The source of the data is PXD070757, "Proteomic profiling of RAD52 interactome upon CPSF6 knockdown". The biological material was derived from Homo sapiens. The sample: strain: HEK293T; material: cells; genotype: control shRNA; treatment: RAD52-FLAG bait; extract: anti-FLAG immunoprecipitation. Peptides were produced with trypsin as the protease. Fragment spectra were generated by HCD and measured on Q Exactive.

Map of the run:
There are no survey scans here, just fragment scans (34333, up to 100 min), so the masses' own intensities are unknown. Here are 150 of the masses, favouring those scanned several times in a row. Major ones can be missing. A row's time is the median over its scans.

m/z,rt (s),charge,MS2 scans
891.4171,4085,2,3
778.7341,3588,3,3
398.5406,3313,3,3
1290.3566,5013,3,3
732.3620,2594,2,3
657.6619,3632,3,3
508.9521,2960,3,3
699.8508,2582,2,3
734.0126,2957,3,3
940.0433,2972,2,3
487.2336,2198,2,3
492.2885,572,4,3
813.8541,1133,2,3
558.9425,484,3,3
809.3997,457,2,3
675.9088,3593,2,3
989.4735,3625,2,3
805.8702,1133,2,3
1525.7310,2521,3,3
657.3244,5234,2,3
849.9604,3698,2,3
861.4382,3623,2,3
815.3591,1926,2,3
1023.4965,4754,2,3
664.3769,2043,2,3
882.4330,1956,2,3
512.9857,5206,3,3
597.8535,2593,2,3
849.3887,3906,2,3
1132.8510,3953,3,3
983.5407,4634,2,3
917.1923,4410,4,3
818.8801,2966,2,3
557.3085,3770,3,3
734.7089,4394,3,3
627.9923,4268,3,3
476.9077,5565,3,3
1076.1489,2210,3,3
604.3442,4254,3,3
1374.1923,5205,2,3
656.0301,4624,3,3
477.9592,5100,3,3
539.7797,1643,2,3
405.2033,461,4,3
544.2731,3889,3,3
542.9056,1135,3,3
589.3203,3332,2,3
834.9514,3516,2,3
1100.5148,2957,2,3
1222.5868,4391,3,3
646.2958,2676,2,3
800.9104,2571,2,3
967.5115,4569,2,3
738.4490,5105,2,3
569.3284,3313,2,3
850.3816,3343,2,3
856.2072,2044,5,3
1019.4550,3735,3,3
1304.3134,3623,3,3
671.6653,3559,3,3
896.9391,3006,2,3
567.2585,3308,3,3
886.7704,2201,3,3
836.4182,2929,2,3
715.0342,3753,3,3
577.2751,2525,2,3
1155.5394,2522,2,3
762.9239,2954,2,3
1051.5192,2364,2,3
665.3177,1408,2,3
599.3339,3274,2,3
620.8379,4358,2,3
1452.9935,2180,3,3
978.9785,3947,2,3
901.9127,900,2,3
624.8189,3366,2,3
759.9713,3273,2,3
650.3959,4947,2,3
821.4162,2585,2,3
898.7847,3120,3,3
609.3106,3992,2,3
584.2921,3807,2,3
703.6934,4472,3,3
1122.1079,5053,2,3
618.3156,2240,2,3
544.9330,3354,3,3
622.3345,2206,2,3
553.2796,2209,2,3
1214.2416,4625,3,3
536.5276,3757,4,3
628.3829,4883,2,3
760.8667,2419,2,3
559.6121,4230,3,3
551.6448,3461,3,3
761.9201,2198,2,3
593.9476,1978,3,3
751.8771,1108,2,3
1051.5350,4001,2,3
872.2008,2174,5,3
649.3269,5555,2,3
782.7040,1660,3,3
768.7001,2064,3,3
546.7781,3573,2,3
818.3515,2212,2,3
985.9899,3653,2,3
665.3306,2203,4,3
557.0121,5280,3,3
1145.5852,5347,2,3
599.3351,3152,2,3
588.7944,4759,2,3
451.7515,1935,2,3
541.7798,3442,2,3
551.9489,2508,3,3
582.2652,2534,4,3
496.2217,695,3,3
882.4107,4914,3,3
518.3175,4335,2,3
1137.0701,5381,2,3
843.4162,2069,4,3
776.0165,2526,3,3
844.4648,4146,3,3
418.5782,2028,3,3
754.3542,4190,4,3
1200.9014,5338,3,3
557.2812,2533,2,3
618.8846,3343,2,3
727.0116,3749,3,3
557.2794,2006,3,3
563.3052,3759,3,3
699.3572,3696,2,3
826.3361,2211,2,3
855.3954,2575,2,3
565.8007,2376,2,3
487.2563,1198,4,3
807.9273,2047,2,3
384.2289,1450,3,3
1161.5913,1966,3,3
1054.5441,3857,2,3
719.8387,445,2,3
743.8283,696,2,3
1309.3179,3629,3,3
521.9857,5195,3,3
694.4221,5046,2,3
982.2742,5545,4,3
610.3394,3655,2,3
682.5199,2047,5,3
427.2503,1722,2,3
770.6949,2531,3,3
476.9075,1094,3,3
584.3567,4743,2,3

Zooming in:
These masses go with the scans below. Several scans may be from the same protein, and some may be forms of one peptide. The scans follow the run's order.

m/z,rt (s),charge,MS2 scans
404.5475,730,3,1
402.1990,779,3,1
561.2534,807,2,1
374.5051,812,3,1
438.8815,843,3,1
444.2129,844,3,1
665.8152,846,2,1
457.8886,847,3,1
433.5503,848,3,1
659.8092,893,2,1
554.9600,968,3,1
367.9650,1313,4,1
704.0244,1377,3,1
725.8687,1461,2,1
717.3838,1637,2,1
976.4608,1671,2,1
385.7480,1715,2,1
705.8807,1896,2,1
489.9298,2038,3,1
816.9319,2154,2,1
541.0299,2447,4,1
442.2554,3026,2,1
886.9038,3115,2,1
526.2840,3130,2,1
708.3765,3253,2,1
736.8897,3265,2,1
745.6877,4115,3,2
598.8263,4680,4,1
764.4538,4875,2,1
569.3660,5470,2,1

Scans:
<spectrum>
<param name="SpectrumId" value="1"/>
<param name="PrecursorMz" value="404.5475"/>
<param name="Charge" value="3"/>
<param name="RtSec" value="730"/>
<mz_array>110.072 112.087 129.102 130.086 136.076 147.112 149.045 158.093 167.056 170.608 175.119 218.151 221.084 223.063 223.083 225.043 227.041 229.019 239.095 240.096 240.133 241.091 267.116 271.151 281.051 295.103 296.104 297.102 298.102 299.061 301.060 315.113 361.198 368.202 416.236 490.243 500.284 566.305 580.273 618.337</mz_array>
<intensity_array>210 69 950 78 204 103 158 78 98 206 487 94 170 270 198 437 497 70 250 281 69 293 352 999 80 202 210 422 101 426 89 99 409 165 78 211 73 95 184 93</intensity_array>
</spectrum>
Labelled peaks: 112.087 Imm-R-NH3, 158.093 y1-NH3, 175.119 y1, 271.151 b2, 361.198 y2, 368.202 b3, 490.243 y3, 618.337 y4
Best match: [Carbamidomethyl]-RGPPEKEWR
Reliability: 55%
Alternatives: anything else (prob. 45%)
Source protein: Eukaryotic translation initiation factor 3 subunit A (EIF3A, Q14152), if the peptide is right

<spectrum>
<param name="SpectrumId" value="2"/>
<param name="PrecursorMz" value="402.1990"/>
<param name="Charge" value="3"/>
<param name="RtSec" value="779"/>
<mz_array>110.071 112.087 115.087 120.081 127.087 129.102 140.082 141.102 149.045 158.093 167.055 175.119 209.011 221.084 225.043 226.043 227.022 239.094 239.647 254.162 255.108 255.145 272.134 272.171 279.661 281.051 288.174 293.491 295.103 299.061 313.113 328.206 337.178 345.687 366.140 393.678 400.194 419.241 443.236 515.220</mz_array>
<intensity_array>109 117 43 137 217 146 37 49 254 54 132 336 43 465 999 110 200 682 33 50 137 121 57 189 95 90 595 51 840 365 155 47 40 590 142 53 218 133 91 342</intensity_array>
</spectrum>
Labelled peaks: 112.087 Imm-R-NH3, 120.081 Imm-F, 158.093 y1-NH3, 175.119 y1, 254.162 y2-H2O, 255.145 y2-NH3, 272.171 y2, 279.661 y4-NH3++, 288.174 y4++, 337.178 y5-NH3++, 345.687 y5++, 393.678 b6++, 400.194 b3, 419.241 y3, 515.220 b4
Best match: [Carbamidomethyl]-RADDDRFPR
Reliability: 60%
Alternatives: RAD[Carbamidomethyl]DDRFPR (prob. 10%); anything else (prob. 30%)
The doubt is over which residue is modified.
Source protein: Eukaryotic translation initiation factor 3 subunit A (EIF3A, Q14152), if the peptide is right

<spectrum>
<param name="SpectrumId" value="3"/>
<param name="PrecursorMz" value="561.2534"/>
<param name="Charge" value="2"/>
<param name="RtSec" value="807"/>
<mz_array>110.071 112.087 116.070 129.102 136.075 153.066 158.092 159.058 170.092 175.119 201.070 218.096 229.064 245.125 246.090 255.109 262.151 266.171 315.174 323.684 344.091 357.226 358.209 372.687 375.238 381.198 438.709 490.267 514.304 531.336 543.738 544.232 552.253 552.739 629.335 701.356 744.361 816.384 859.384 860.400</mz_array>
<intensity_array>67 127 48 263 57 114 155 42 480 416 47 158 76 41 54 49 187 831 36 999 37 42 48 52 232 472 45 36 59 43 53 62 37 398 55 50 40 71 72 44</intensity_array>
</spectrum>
Labelled peaks: 112.087 Imm-R-NH3, 158.092 y1-NH3, 175.119 y1, 218.096 a2, 229.064 b2-NH3, 245.125 y2-NH3, 246.090 b2, 262.151 y2, 266.171 y4++, 315.174 y5-NH3++, 323.684 y5++, 344.091 b3-NH3, 357.226 y3-H2O, 358.209 y3-NH3, 372.687 y6-NH3++, 375.238 y3, 381.198 y6++, 438.709 y7++, 514.304 y4-NH3, 531.336 y4, 552.253 precursor-H2O++, 552.739 precursor-NH3++, 629.335 y5-NH3, 744.361 y6-NH3, 859.384 y7-NH3
Best match: NMDDDRLSR
Reliability: 99%
Source protein: Eukaryotic translation initiation factor 3 subunit A (EIF3A, Q14152)

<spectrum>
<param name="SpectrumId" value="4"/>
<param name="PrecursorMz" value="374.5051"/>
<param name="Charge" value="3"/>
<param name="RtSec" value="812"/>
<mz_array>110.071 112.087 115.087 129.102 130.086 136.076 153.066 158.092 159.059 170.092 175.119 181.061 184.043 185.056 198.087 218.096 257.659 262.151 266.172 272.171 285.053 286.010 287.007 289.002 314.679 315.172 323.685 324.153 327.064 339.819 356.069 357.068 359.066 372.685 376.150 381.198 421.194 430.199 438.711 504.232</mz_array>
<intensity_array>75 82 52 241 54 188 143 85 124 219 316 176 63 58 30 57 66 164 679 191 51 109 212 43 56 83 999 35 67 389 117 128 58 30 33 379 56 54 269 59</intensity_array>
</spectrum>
Same neutral mass as scan 3, in a different charge state and at about the same time. Recurring here: that scan's y1, y2, y4++, y5++, y6++ and y7++.
Labelled peaks: 112.087 Imm-R-NH3, 158.092 y1-NH3, 175.119 y1, 218.096 a2, 257.659 y4-NH3++, 262.151 y2, 266.172 y4++, 314.679 y5-H2O++, 315.172 y5-NH3++, 323.685 y5++, 372.685 y6-NH3++, 381.198 y6++, 430.199 y7-NH3++, 438.711 y7++, 504.232 y8++
Best match: NMDDDRLSR
Reliability: 99%
Source protein: Eukaryotic translation initiation factor 3 subunit A (EIF3A, Q14152)

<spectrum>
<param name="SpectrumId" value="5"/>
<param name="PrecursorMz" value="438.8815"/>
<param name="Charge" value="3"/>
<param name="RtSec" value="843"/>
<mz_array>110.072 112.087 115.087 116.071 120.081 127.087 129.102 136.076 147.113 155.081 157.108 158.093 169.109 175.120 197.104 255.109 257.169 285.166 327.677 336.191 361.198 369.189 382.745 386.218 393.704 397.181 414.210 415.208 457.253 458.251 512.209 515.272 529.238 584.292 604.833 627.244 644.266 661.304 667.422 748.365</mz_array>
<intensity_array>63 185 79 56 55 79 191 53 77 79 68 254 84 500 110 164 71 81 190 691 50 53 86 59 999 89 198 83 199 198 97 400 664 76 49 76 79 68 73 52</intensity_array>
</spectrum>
Labelled peaks: 112.087 Imm-R-NH3, 127.087 int(GP-CO), 155.081 int(GP), 157.108 y1-H2O, 158.093 y1-NH3, 175.120 y1, 197.104 b2-NH3, 257.169 a3, 285.166 b3, 327.677 y5-NH3++, 336.191 y5++, 361.198 y2, 386.218 a4, 393.704 y6++, 397.181 b4-NH3, 414.210 b4, 458.251 y3, 512.209 b5-NH3, 515.272 y4, 529.238 b5, 644.266 b6
Best match: RGAEDDRGPWR
Reliability: 99%
Source protein: Eukaryotic translation initiation factor 3 subunit A (EIF3A, Q14152)

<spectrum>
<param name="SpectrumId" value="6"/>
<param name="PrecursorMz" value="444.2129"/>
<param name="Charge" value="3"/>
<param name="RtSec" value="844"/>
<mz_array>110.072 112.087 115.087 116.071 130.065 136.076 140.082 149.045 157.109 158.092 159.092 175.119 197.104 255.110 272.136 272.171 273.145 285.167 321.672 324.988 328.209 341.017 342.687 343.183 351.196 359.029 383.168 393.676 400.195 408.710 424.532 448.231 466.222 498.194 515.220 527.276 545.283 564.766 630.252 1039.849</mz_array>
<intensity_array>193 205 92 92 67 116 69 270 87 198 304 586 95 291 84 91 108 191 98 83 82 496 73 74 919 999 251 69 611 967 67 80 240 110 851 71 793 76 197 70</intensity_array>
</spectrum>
Labelled peaks: 112.087 Imm-R-NH3, 157.109 y1-H2O, 158.092 y1-NH3, 159.092 Imm-W, 175.119 y1, 197.104 b2-NH3, 272.136 int(DR), 273.145 y4++, 285.167 b3, 342.687 y5-NH3++, 351.196 y5++, 383.168 b4-NH3, 393.676 b7++, 400.195 b4, 408.710 y6++, 448.231 y3, 466.222 y7++, 498.194 b5-NH3, 515.220 b5, 527.276 y4-H2O, 545.283 y4, 630.252 b6
Best match: RGADDDRPSWR
Reliability: 99%
Source protein: Eukaryotic translation initiation factor 3 subunit A (EIF3A, Q14152)

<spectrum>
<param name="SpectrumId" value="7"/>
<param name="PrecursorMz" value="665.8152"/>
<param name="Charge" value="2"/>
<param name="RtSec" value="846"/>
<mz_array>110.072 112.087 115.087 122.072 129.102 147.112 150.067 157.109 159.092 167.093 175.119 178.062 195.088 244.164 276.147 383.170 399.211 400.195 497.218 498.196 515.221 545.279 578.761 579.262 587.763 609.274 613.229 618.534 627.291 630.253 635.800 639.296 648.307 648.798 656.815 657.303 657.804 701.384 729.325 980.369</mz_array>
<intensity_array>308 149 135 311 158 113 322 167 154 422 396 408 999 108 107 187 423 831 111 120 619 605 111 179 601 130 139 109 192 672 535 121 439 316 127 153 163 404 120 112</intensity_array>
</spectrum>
Same neutral mass as scan 6, at another charge and at about the same time. Recurring here: scan 6's b4, b5, b6, y1 and y4.
Labelled peaks: 112.087 Imm-R-NH3, 157.109 y1-H2O, 159.092 Imm-W, 175.119 y1, 383.170 b4-NH3, 400.195 b4, 497.218 b5-H2O, 498.196 b5-NH3, 515.221 b5, 545.279 y4, 578.761 b10++, 587.763 y10++, 613.229 b6-NH3, 630.253 b6, 656.815 precursor-H2O++, 657.303 precursor-NH3++, 657.804 precursor-NH3++ iso1, 701.384 y5
Best match: RGADDDRPSWR
Reliability: 99%
Source protein: Eukaryotic translation initiation factor 3 subunit A (EIF3A, Q14152)

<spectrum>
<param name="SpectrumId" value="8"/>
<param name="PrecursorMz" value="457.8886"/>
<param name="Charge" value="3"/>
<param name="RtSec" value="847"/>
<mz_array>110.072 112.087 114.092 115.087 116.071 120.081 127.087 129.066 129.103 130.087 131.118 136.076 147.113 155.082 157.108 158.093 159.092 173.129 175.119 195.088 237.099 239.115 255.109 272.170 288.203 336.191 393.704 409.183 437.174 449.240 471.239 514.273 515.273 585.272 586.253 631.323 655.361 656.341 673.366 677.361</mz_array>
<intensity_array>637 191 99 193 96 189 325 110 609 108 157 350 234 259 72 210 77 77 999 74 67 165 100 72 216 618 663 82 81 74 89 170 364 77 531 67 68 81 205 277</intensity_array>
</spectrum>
Labelled peaks: 112.087 Imm-R-NH3, 157.108 y1-H2O, 158.093 y1-NH3, 159.092 Imm-W, 175.119 y1, 336.191 y5++, 393.704 y6++, 515.273 y4, 586.253 b5
Best match: [Carbamidomethyl]-RGAEDDRGPWR
Reliability: 50%
Alternatives: RGAE[Carbamidomethyl]DDRGPWR (prob. 10%); anything else (prob. 40%)
The doubt is over which residue is modified.
Source protein: Eukaryotic translation initiation factor 3 subunit A (EIF3A, Q14152), if the peptide is right

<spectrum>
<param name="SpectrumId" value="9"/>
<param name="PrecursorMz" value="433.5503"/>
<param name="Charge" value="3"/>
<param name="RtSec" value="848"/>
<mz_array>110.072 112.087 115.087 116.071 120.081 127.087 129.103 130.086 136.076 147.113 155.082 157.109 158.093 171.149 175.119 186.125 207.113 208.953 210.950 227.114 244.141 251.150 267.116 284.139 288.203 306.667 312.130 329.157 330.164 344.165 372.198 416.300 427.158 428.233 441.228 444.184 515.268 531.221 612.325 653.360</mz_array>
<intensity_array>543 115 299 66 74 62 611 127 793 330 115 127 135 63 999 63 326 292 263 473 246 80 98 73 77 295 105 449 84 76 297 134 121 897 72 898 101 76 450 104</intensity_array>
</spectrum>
Labelled peaks: 112.087 Imm-R-NH3, 127.087 int(PG-CO), 155.082 int(PG), 157.109 y1-H2O, 158.093 y1-NH3, 175.119 y1, 244.141 int(SR), 284.139 int(PW), 306.667 y5++, 312.130 b3-NH3, 329.157 b3, 344.165 b6++, 427.158 b4-NH3, 428.233 y7++, 441.228 y3-NH3, 444.184 b4, 515.268 y4, 531.221 b5, 612.325 y5
Best match: RGDDSRPGPWR
Reliability: 99%
Source protein: Eukaryotic translation initiation factor 3 subunit A (EIF3A, Q14152)

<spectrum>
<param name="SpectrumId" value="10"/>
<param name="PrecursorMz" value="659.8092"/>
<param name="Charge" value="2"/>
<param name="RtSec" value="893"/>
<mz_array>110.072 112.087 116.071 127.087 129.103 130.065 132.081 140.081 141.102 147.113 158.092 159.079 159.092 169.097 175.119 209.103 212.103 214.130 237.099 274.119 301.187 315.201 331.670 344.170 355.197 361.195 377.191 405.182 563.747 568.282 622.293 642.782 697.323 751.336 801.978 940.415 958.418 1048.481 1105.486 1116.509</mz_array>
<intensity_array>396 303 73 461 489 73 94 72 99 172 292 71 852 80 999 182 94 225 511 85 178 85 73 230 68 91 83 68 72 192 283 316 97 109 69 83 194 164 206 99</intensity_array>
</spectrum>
Labelled peaks: 112.087 Imm-R-NH3, 141.102 int(PA-CO), 158.092 y1-NH3, 159.092 Imm-W, 169.097 int(PA), 175.119 y1, 214.130 b1, 274.119 int(SW), 344.170 y2-NH3, 361.195 y2, 563.747 b10-H2O++, 568.282 b5, 622.293 y5, 697.323 b6, 751.336 y6, 940.415 b9-H2O, 958.418 b9, 1048.481 y9, 1105.486 y10
Best match: [Carbamidomethyl]-RGPAEESSSWR
Reliability: 85%
Alternatives: anything else (prob. 15%)
Source protein: Eukaryotic translation initiation factor 3 subunit A (EIF3A, Q14152)

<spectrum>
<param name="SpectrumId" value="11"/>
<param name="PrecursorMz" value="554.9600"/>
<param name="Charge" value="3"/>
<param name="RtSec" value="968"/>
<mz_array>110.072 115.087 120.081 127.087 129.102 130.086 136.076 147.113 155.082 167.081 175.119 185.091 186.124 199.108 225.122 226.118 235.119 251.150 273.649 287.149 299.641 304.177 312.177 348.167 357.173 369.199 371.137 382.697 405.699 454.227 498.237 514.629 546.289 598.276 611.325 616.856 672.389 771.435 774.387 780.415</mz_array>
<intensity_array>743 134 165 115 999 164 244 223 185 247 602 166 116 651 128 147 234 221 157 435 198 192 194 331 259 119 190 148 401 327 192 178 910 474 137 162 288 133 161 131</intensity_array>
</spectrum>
Labelled peaks: 110.072 Imm-H, 175.119 y1, 225.122 y3++, 235.119 int(PH), 273.649 y4++, 299.641 b5-H2O++, 312.177 y2, 348.167 b6-H2O++, 357.173 b6++, 371.137 b3-H2O, 405.699 b7++, 454.227 b8++, 546.289 y4, 598.276 b5-H2O
Best match: EMQARPPPPIPHHR
Reliability: 99%
Source protein: Transcriptional repressor NF-X1 (NFX1, Q12986)

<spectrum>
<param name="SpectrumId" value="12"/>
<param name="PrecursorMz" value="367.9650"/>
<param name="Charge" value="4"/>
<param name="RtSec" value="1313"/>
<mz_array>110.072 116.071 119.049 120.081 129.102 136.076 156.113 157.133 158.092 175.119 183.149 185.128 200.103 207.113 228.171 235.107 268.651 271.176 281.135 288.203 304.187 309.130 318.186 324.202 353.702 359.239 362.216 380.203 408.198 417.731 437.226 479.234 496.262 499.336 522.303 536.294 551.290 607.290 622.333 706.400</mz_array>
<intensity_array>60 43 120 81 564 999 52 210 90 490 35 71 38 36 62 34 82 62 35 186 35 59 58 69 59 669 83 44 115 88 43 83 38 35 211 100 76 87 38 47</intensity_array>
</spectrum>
Labelled peaks: 110.072 Imm-H, 136.076 Imm-Y, 157.133 int(AI-CO), 158.092 y1-NH3, 175.119 y1, 185.128 int(AI), 200.103 int(AQ), 207.113 int(YA-CO), 228.171 b2, 235.107 int(YA), 268.651 b6++, 271.176 y2-NH3, 288.203 y2, 309.130 int(GGGH), 318.186 b7++, 324.202 b4-H2O, 353.702 b8++, 359.239 y3, 417.731 b9++, 522.303 y4, 536.294 b6, 706.400 b8
Best match: VKGGGHVAQIYAIR
Reliability: 98%
Source protein: Small ribosomal subunit protein uS9 (RPS16, P62249)

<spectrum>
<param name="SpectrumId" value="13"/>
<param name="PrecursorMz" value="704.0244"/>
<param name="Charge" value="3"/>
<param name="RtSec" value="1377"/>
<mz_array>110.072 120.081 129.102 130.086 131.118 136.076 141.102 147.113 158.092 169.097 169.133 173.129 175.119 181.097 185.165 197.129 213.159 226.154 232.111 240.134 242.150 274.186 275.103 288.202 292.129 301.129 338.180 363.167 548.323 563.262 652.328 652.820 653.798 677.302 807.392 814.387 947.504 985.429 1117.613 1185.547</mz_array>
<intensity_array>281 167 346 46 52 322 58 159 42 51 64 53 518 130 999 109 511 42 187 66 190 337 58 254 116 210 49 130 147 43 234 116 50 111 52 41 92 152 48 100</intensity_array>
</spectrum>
Labelled peaks: none
Best match: unidentified

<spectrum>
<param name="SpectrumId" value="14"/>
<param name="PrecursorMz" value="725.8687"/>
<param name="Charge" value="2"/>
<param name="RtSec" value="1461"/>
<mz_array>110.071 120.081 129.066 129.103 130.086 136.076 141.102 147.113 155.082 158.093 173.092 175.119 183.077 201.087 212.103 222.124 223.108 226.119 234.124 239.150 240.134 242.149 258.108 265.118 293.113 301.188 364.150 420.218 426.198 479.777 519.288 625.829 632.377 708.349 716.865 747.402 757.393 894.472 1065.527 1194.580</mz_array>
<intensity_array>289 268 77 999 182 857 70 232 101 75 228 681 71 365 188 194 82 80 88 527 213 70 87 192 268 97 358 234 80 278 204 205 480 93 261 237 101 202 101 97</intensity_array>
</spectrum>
Labelled peaks: 120.081 Imm-F, 158.093 y1-NH3, 175.119 y1, 239.150 b2-H2O, 240.134 b2-NH3, 420.218 y4, 426.198 b4-NH3, 519.288 y5, 632.377 y6, 716.865 precursor-H2O++, 747.402 y7, 894.472 y8, 1065.527 y10, 1194.580 y11
Best match: QKEGNFDIVSGTR
Reliability: 99%
Source protein: Dolichol-phosphate mannosyltransferase subunit 1 (DPM1, O60762)

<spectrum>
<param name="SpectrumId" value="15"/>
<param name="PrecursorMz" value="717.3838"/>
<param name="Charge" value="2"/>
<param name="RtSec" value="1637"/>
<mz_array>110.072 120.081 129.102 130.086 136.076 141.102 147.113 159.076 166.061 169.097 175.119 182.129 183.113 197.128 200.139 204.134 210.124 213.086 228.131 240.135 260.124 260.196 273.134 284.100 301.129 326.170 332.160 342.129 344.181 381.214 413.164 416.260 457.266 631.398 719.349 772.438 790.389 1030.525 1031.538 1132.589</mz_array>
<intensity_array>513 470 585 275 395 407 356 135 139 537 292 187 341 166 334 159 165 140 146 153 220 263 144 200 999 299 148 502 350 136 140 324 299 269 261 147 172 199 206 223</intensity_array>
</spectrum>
Labelled peaks: 120.081 Imm-F, 129.102 y1-H2O, 130.086 y1-NH3, 136.076 Imm-Y, 141.102 a2, 147.113 y1, 169.097 b2, 260.196 y2, 332.160 b3
Best match: PAYFQRPENALK
Reliability: 90%
Source protein: Eukaryotic translation initiation factor 3 subunit A (EIF3A, Q14152)

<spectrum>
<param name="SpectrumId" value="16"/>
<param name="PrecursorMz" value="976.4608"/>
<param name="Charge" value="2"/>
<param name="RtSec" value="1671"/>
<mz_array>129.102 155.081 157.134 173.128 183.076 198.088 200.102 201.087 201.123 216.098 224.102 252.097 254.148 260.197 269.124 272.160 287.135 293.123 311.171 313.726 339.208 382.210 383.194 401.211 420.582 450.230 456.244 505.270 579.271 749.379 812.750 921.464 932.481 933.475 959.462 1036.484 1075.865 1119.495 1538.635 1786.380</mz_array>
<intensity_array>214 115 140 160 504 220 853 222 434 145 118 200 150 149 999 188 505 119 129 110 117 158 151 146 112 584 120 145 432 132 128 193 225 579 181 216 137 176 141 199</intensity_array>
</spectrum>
Labelled peaks: 173.128 int(SL-CO), 183.076 b2-NH3, 198.088 int(QS-H2O), 200.102 b2, 201.087 int(AE), 201.123 int(SL), 216.098 int(QS), 254.148 int(SLA-H2O), 269.124 b3-H2O, 272.160 int(SLA), 287.135 b3, 382.210 b4-H2O, 383.194 b4-NH3, 450.230 y4, 579.271 y5, 749.379 y7, 921.464 y9, 1036.484 y10
Best match: AQSLAEQTSDTAGLESSTR
Reliability: 90%
Source protein: Transcriptional repressor NF-X1 (NFX1, Q12986)

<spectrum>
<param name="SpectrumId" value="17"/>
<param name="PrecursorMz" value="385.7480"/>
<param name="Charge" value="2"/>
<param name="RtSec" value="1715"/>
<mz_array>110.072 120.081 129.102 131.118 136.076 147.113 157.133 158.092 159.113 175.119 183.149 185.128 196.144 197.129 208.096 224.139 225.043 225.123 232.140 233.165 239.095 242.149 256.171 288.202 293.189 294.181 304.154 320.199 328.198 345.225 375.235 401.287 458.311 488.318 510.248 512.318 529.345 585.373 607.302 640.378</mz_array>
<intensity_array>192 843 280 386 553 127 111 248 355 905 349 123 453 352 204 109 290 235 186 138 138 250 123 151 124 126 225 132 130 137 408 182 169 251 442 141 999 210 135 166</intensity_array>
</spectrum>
Labelled peaks: 158.092 y1-NH3, 175.119 y1, 224.139 b2-H2O, 225.123 b2-NH3, 242.149 b2, 288.202 y2, 328.198 y3-NH3, 345.225 y3, 458.311 y4, 512.318 y5-NH3, 529.345 y5, 640.378 y6-NH3
Best match: LQALGLR
Reliability: 50%
Alternatives: IQAIGLR (prob. 50%)
These differ only by I and L, which have the same mass.
Source protein: Liprin-alpha-2 (PPFIA2, O75334) (or a close relative)

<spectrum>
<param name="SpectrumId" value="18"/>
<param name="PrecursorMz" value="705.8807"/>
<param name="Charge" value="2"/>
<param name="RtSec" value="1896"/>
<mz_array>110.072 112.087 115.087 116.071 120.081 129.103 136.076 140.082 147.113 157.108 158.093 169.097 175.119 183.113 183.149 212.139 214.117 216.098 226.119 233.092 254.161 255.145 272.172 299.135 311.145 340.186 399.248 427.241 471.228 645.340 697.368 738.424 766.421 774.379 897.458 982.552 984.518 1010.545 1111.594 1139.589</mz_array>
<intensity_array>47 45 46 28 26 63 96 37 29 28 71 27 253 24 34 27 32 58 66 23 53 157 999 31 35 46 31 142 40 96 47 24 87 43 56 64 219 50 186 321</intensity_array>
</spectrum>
Labelled peaks: 112.087 Imm-R-NH3, 157.108 y1-H2O, 158.093 y1-NH3, 175.119 y1, 214.117 b2, 254.161 y2-H2O, 255.145 y2-NH3, 272.172 y2, 340.186 int(PLE), 399.248 a4, 427.241 b4, 471.228 int(PLEM), 645.340 y5, 697.368 precursor-NH3++, 738.424 a7, 766.421 b7, 774.379 y6, 897.458 b8, 982.552 a9, 984.518 y8, 1010.545 b9, 1111.594 a10, 1139.589 b10
Best match: VNGRPLEMIEPR
Reliability: 99%
Source protein: Small ribosomal subunit protein uS9 (RPS16, P62249)

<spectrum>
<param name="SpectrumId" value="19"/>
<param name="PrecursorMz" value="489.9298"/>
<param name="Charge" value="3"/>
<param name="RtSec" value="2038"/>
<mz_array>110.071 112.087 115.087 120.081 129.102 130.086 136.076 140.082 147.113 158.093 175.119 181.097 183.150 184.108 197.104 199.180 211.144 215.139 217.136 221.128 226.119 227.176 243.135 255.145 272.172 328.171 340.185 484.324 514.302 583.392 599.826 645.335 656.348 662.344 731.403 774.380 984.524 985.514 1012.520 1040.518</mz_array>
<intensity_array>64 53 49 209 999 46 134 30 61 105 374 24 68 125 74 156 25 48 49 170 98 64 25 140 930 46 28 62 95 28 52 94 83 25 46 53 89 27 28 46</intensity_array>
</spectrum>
Compared with scan 18, this peptide measures about 57.02 Da heavier. Shared peaks include that scan's y1, y2, y5, y6 and y8.
Labelled peaks: 112.087 Imm-R-NH3, 129.102 a1, 158.093 y1-NH3, 175.119 y1, 183.150 int(PL-CO), 211.144 int(PL), 215.139 int(LE-CO), 243.135 int(LE), 255.145 y2-NH3, 272.172 y2, 328.171 int(NGR), 340.185 int(PLE), 514.302 y4, 645.335 y5, 656.348 y11++, 774.380 y6, 984.524 y8
Best match: [Carbamidomethyl]-VNGRPLEMIEPR
Reliability: 90%
Source protein: Small ribosomal subunit protein uS9 (RPS16, P62249)

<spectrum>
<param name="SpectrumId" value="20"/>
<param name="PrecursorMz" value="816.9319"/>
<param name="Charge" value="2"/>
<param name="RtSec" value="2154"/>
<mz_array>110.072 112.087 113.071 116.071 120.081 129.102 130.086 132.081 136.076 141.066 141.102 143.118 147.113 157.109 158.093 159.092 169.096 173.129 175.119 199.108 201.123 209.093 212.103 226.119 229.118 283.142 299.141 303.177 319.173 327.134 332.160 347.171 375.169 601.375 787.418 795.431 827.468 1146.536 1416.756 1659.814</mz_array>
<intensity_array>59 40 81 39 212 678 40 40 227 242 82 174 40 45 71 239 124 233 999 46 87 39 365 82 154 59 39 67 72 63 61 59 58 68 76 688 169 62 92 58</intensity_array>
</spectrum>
Labelled peaks: 112.087 Imm-R-NH3, 113.071 a1, 120.081 Imm-F, 136.076 Imm-Y, 141.066 b1, 157.109 y1-H2O, 158.093 y1-NH3, 175.119 y1, 212.103 b2, 347.171 a3, 375.169 b3, 601.375 y5, 827.468 y7, 1146.536 b9
Best match: [Carbamyl]-PAYFQRPENALKR
Reliability: 85%
Alternatives: anything else (prob. 15%)
Source protein: Eukaryotic translation initiation factor 3 subunit A (EIF3A, Q14152)

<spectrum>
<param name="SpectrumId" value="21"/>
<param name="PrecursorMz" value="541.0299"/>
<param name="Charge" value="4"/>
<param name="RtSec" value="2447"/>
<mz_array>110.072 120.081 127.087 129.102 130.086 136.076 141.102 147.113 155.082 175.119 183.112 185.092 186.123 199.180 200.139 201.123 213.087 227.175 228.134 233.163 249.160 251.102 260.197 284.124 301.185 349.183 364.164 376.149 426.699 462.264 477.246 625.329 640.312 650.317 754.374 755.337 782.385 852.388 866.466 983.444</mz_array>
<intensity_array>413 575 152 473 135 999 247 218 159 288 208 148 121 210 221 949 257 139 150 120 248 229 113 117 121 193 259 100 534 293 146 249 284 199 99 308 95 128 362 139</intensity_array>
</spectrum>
Labelled peaks: 110.072 Imm-H, 136.076 Imm-Y, 175.119 y1, 866.466 y8
Best match: AAYLNLSQEPAHPAMALHAR
Reliability: 60%
Alternatives: anything else (prob. 40%)
Source protein: Chromodomain-helicase-DNA-binding protein 3 (CHD3, Q12873), if the peptide is right

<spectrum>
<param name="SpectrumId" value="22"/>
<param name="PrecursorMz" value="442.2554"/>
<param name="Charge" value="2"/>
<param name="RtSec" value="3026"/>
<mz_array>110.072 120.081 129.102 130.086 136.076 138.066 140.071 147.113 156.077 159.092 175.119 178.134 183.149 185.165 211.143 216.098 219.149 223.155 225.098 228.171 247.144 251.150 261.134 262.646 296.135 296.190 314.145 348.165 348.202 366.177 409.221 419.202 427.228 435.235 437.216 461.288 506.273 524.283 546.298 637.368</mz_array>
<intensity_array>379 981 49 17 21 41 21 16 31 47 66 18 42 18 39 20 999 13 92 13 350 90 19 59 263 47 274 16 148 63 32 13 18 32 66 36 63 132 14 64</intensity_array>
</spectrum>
Labelled peaks: 110.072 Imm-H, 120.081 Imm-F, 183.149 int(IP-CO), 211.143 int(IP), 219.149 a2, 223.155 int(LH-CO), 225.098 int(HS), 247.144 b2, 251.150 int(LH), 262.646 y5++, 296.135 y3-H2O, 314.145 y3, 348.202 int(PLH), 409.221 y4-H2O, 427.228 y4, 435.235 int(PLHS), 461.288 int(IPLH), 506.273 y5-H2O, 524.283 y5, 637.368 y6
Best match: FVIPLHSA
Reliability: 98%
Source protein: Enhancer of mRNA-decapping protein 3 (EDC3, Q96F86)

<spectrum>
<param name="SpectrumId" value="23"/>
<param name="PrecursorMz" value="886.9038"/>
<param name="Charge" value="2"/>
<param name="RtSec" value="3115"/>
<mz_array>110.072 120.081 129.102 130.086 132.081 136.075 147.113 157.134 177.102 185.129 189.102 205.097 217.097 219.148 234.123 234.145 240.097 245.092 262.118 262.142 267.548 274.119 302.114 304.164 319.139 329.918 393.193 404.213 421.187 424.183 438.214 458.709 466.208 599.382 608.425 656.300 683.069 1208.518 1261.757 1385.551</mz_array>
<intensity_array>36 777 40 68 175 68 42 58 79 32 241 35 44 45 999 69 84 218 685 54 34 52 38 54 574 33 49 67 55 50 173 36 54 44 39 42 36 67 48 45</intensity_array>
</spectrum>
Labelled peaks: 110.072 Imm-H, 120.081 Imm-F, 129.102 y1-H2O, 130.086 y1-NH3, 136.075 Imm-Y, 147.113 y1, 177.102 int(FG-CO), 205.097 int(FG), 234.123 a2, 262.118 b2, 262.142 y2, 304.164 int(GFV), 319.139 b3, 404.213 y4, 438.214 a4, 466.208 b4, 656.300 y6
Best match: [Carbamidomethyl]-GFGFVYFQNHDAADK
Reliability: 70%
Alternatives: anything else (prob. 30%)
Source protein: Heterogeneous nuclear ribonucleoprotein A0 (HNRNPA0, Q13151), if the peptide is right

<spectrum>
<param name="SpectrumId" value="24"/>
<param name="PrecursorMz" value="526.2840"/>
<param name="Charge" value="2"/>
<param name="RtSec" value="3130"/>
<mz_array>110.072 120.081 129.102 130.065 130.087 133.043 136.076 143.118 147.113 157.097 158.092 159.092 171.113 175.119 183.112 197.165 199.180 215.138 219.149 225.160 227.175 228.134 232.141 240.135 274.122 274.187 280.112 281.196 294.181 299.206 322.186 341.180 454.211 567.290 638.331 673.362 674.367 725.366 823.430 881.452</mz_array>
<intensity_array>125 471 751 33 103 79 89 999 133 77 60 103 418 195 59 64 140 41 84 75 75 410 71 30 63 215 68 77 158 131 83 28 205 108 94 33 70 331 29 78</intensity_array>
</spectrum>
Labelled peaks: 120.081 Imm-F, 129.102 y1-H2O, 130.087 y1-NH3, 133.043 Imm-C(cam), 143.118 a2, 147.113 y1, 157.097 int(GV), 171.113 b2, 228.134 b3, 274.122 int(LC[Carbamidomethyl]), 294.181 y2, 454.211 y3, 567.290 y4, 638.331 y5, 725.366 y6, 881.452 y8
Best match: GLGVSALC[Carbamidomethyl]FK
Reliability: 99%
Source protein: tRNA (34-2'-O)-methyltransferase regulator WDR6 (WDR6, Q9NNW5)

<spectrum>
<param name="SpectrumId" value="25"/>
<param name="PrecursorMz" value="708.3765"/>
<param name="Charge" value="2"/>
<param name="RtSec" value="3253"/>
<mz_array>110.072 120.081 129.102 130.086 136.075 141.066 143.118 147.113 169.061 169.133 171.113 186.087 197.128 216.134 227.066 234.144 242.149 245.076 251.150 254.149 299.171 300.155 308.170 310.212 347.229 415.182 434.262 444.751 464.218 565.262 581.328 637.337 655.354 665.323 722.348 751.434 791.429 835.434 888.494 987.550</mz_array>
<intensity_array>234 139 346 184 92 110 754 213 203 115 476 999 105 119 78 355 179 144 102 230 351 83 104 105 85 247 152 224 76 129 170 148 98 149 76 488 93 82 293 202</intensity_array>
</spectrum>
Labelled peaks: 110.072 Imm-H, 120.081 Imm-F, 129.102 y1-H2O, 130.086 y1-NH3, 143.118 a2, 147.113 y1, 171.113 b2, 216.134 y2-H2O, 227.066 int(ED-H2O), 234.144 y2, 245.076 int(ED), 251.150 int(IH), 300.155 b3, 308.170 int(IHG), 347.229 y3, 415.182 b4, 434.262 y4, 444.751 y8++, 581.328 y5, 665.323 b6, 722.348 b7, 751.434 y7, 835.434 b8, 888.494 y8
Best match: AVEDIHGLFSLSK
Reliability: 90%
Source protein: Eukaryotic translation initiation factor 3 subunit A (EIF3A, Q14152)

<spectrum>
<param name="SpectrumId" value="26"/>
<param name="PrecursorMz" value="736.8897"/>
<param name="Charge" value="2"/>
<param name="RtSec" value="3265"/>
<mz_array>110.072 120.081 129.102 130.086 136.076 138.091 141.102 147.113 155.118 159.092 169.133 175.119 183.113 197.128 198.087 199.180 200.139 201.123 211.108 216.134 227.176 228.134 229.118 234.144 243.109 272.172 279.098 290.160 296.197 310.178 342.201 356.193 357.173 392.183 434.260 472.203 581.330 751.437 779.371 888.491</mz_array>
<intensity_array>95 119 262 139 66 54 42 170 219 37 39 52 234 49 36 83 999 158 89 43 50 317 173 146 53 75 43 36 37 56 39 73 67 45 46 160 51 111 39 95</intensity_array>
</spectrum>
Compared with scan 25, the neutral mass is about 57.03 Da heavier. Shared peaks include that scan's y1, y2, y4, y5, y7 and y8. Shifted by that mass: scan 25's b2 to 228.134, b3 to 357.173, b4 to 472.203, b7 to 779.371.
Labelled peaks: 110.072 Imm-H, 120.081 Imm-F, 129.102 y1-H2O, 130.086 y1-NH3, 147.113 y1, 183.113 int(SL-H2O), 200.139 a2, 201.123 int(SL), 211.108 int(VE-H2O), 216.134 y2-H2O, 228.134 b2, 229.118 int(VE), 234.144 y2, 357.173 b3, 434.260 y4, 472.203 b4, 581.330 y5, 751.437 y7, 779.371 b7, 888.491 y8
Best match: [Carbamidomethyl]-AVEDIHGLFSLSK
Reliability: 75%
Alternatives: anything else (prob. 25%)
Source protein: Eukaryotic translation initiation factor 3 subunit A (EIF3A, Q14152), if the peptide is right

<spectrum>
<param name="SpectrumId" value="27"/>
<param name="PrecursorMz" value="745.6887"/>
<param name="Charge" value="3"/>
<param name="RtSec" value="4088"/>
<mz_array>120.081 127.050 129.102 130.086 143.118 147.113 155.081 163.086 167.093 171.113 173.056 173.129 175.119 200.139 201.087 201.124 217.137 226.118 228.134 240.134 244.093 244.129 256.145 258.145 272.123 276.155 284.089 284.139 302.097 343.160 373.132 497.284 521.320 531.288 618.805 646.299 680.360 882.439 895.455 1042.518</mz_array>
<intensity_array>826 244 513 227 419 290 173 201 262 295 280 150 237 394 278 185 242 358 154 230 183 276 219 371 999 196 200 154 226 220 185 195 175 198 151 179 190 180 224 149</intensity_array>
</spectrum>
Labelled peaks: 120.081 Imm-F, 129.102 y1-H2O, 130.086 y1-NH3, 143.118 int(VA-CO), 147.113 y1, 171.113 int(VA), 173.056 b2, 173.129 int(TV-CO), 201.087 int(AE), 201.124 int(TV), 244.129 a3, 258.145 y2-H2O, 272.123 b3, 276.155 y2, 284.089 int(EGD-H2O), 302.097 int(EGD), 343.160 b4, 373.132 int(AEGD), 618.805 y10++, 680.360 y6, 882.439 y15++, 895.455 y8, 1042.518 y9
Best match: GDVAEGDLIEH[Carbamidomethyl]FSQFGTVEK
Reliability: 85%
Alternatives: anything else (prob. 15%)
Source protein: Heterogeneous nuclear ribonucleoprotein A0 (HNRNPA0, Q13151)

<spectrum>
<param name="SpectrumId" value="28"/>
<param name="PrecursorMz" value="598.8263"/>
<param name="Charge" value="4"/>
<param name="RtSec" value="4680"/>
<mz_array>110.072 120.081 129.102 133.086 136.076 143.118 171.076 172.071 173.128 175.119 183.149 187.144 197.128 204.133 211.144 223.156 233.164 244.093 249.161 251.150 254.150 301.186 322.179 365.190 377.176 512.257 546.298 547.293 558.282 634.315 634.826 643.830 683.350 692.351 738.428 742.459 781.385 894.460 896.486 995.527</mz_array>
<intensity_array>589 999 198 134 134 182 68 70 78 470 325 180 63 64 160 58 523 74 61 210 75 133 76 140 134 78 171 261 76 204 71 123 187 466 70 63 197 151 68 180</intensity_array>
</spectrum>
Labelled peaks: 110.072 Imm-H, 120.081 Imm-F, 175.119 y1, 183.149 int(LP-CO), 211.144 int(LP), 223.156 int(LH-CO), 233.164 a2, 251.150 int(LH), 365.190 int(NLH), 377.176 y3, 512.257 int(FNLH), 547.293 y5, 558.282 y10-NH3++, 634.315 y6, 634.826 y12-H2O++, 643.830 y12++, 683.350 y13-H2O++, 692.351 y13++, 738.428 b6, 781.385 y7, 894.460 y8, 896.486 b8, 995.527 y9
Best match: LFNLHLASLPPGHTLFSGISDR
Reliability: 99%
Source protein: DNA-directed RNA polymerase III subunit RPC5 (POLR3E, Q9NVU0)

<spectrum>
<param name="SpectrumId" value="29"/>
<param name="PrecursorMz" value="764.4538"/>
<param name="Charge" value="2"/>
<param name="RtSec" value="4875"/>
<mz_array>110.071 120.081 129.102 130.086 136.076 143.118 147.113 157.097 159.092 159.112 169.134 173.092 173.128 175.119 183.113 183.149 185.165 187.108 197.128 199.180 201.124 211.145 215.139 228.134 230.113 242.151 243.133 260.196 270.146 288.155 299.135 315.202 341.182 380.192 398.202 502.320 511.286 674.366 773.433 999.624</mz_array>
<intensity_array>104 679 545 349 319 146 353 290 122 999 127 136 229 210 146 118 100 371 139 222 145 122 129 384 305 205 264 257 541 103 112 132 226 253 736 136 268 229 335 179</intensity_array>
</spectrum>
Labelled peaks: 129.102 y1-H2O, 130.086 y1-NH3, 147.113 y1, 157.097 int(VG), 159.112 a2, 173.092 int(TA), 173.128 int(VT-CO), 183.113 int(VT-H2O), 187.108 b2, 201.124 int(VT), 215.139 int(EI-CO), 230.113 int(TAG), 242.151 int(AGI), 243.133 int(EI), 260.196 y2, 270.146 b3-H2O, 288.155 b3, 341.182 b4-H2O, 398.202 b5-H2O, 502.320 y4, 511.286 b6-H2O, 674.366 y6, 773.433 y7, 999.624 y9
Best match: SVTAGIIIVGDEILK
Reliability: 99%
Source protein: FAD synthase (FLAD1, Q8NFF5)

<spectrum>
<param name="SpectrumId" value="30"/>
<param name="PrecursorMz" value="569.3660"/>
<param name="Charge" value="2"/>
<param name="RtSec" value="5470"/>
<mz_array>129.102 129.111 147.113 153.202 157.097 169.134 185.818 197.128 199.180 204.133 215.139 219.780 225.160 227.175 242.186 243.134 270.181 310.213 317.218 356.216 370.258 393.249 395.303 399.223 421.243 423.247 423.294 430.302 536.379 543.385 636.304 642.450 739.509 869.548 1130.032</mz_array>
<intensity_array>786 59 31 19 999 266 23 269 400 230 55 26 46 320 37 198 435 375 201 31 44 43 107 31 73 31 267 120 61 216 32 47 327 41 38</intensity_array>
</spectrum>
Labelled peaks: 129.102 a1, 147.113 y1, 157.097 b1, 169.134 int(PV-CO), 197.128 int(PV), 199.180 int(LL-CO), 204.133 y2, 215.139 int(LE-CO), 227.175 int(LL), 242.186 a2, 243.134 int(LE), 270.181 b2, 310.213 int(PVL), 317.218 y3, 370.258 y7++, 399.223 b3, 423.294 int(PVLL), 430.302 y4, 536.379 int(PVLLL), 543.385 y5, 642.450 y6, 739.509 y7
Best match: [Carbamyl]-LLEPVLLLGK
Reliability: 90%
Source protein: Small ribosomal subunit protein uS9 (RPS16, P62249)

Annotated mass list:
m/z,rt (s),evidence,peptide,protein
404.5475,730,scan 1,[Carbamidomethyl]-RGPPEKEWR (uncertain),"EIF3A, if the peptide is right"
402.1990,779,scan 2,[Carbamidomethyl]-RADDDRFPR (uncertain),"EIF3A, if the peptide is right"
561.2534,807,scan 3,NMDDDRLSR,EIF3A
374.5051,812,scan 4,NMDDDRLSR,EIF3A
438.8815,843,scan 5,RGAEDDRGPWR,EIF3A
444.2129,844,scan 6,RGADDDRPSWR,EIF3A
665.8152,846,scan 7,RGADDDRPSWR,EIF3A
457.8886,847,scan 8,[Carbamidomethyl]-RGAEDDRGPWR (only a guess),"EIF3A, if the peptide is right"
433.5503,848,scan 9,RGDDSRPGPWR,EIF3A
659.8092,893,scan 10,[Carbamidomethyl]-RGPAEESSSWR,EIF3A
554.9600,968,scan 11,EMQARPPPPIPHHR,NFX1
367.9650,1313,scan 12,VKGGGHVAQIYAIR,RPS16
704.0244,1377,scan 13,unknown,-
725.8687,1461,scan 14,QKEGNFDIVSGTR,DPM1
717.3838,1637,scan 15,PAYFQRPENALK,EIF3A
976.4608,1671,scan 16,AQSLAEQTSDTAGLESSTR,NFX1
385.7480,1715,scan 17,LQALGLR (I or L uncertain),PPFIA2 (or a close relative)
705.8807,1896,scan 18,VNGRPLEMIEPR,RPS16
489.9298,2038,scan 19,[Carbamidomethyl]-VNGRPLEMIEPR,RPS16
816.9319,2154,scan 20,[Carbamyl]-PAYFQRPENALKR,EIF3A
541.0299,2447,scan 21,AAYLNLSQEPAHPAMALHAR (uncertain),"CHD3, if the peptide is right"
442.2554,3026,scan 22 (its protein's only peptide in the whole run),FVIPLHSA,EDC3 (rests on one peptide)
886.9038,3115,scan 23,[Carbamidomethyl]-GFGFVYFQNHDAADK (uncertain),"HNRNPA0, if the peptide is right"
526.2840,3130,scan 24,GLGVSALC[Carbamidomethyl]FK,WDR6
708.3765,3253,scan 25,AVEDIHGLFSLSK,EIF3A
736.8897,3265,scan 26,[Carbamidomethyl]-AVEDIHGLFSLSK (uncertain),"EIF3A, if the peptide is right"
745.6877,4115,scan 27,GDVAEGDLIEH[Carbamidomethyl]FSQFGTVEK,HNRNPA0
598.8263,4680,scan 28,LFNLHLASLPPGHTLFSGISDR,POLR3E
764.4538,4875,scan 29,SVTAGIIIVGDEILK,FLAD1
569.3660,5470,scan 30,[Carbamyl]-LLEPVLLLGK,RPS16

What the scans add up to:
- Scans 3, 4, 5, 6, 7, 9, 10, 15, 20 and 25: 8 peptides of Eukaryotic translation initiation factor 3 subunit A (EIF3A, Q14152). These scans cover residues 2-14, 252-264, 980-990, 1131-1150, 1160-1170 and 1250-1260 of its 1382 residues. Scans 1, 2, 8 and 26 may belong here too.
- Scans 11 and 16: 2 peptides of Transcriptional repressor NF-X1 (NFX1, Q12986). These scans cover residues 121-139 and 1079-1092 of its 1120 residues.
- Scans 12, 18, 19 and 30: 3 peptides of Small ribosomal subunit protein uS9 (RPS16, P62249). These scans cover residues 34-45, 51-60 and 72-85 of its 146 residues.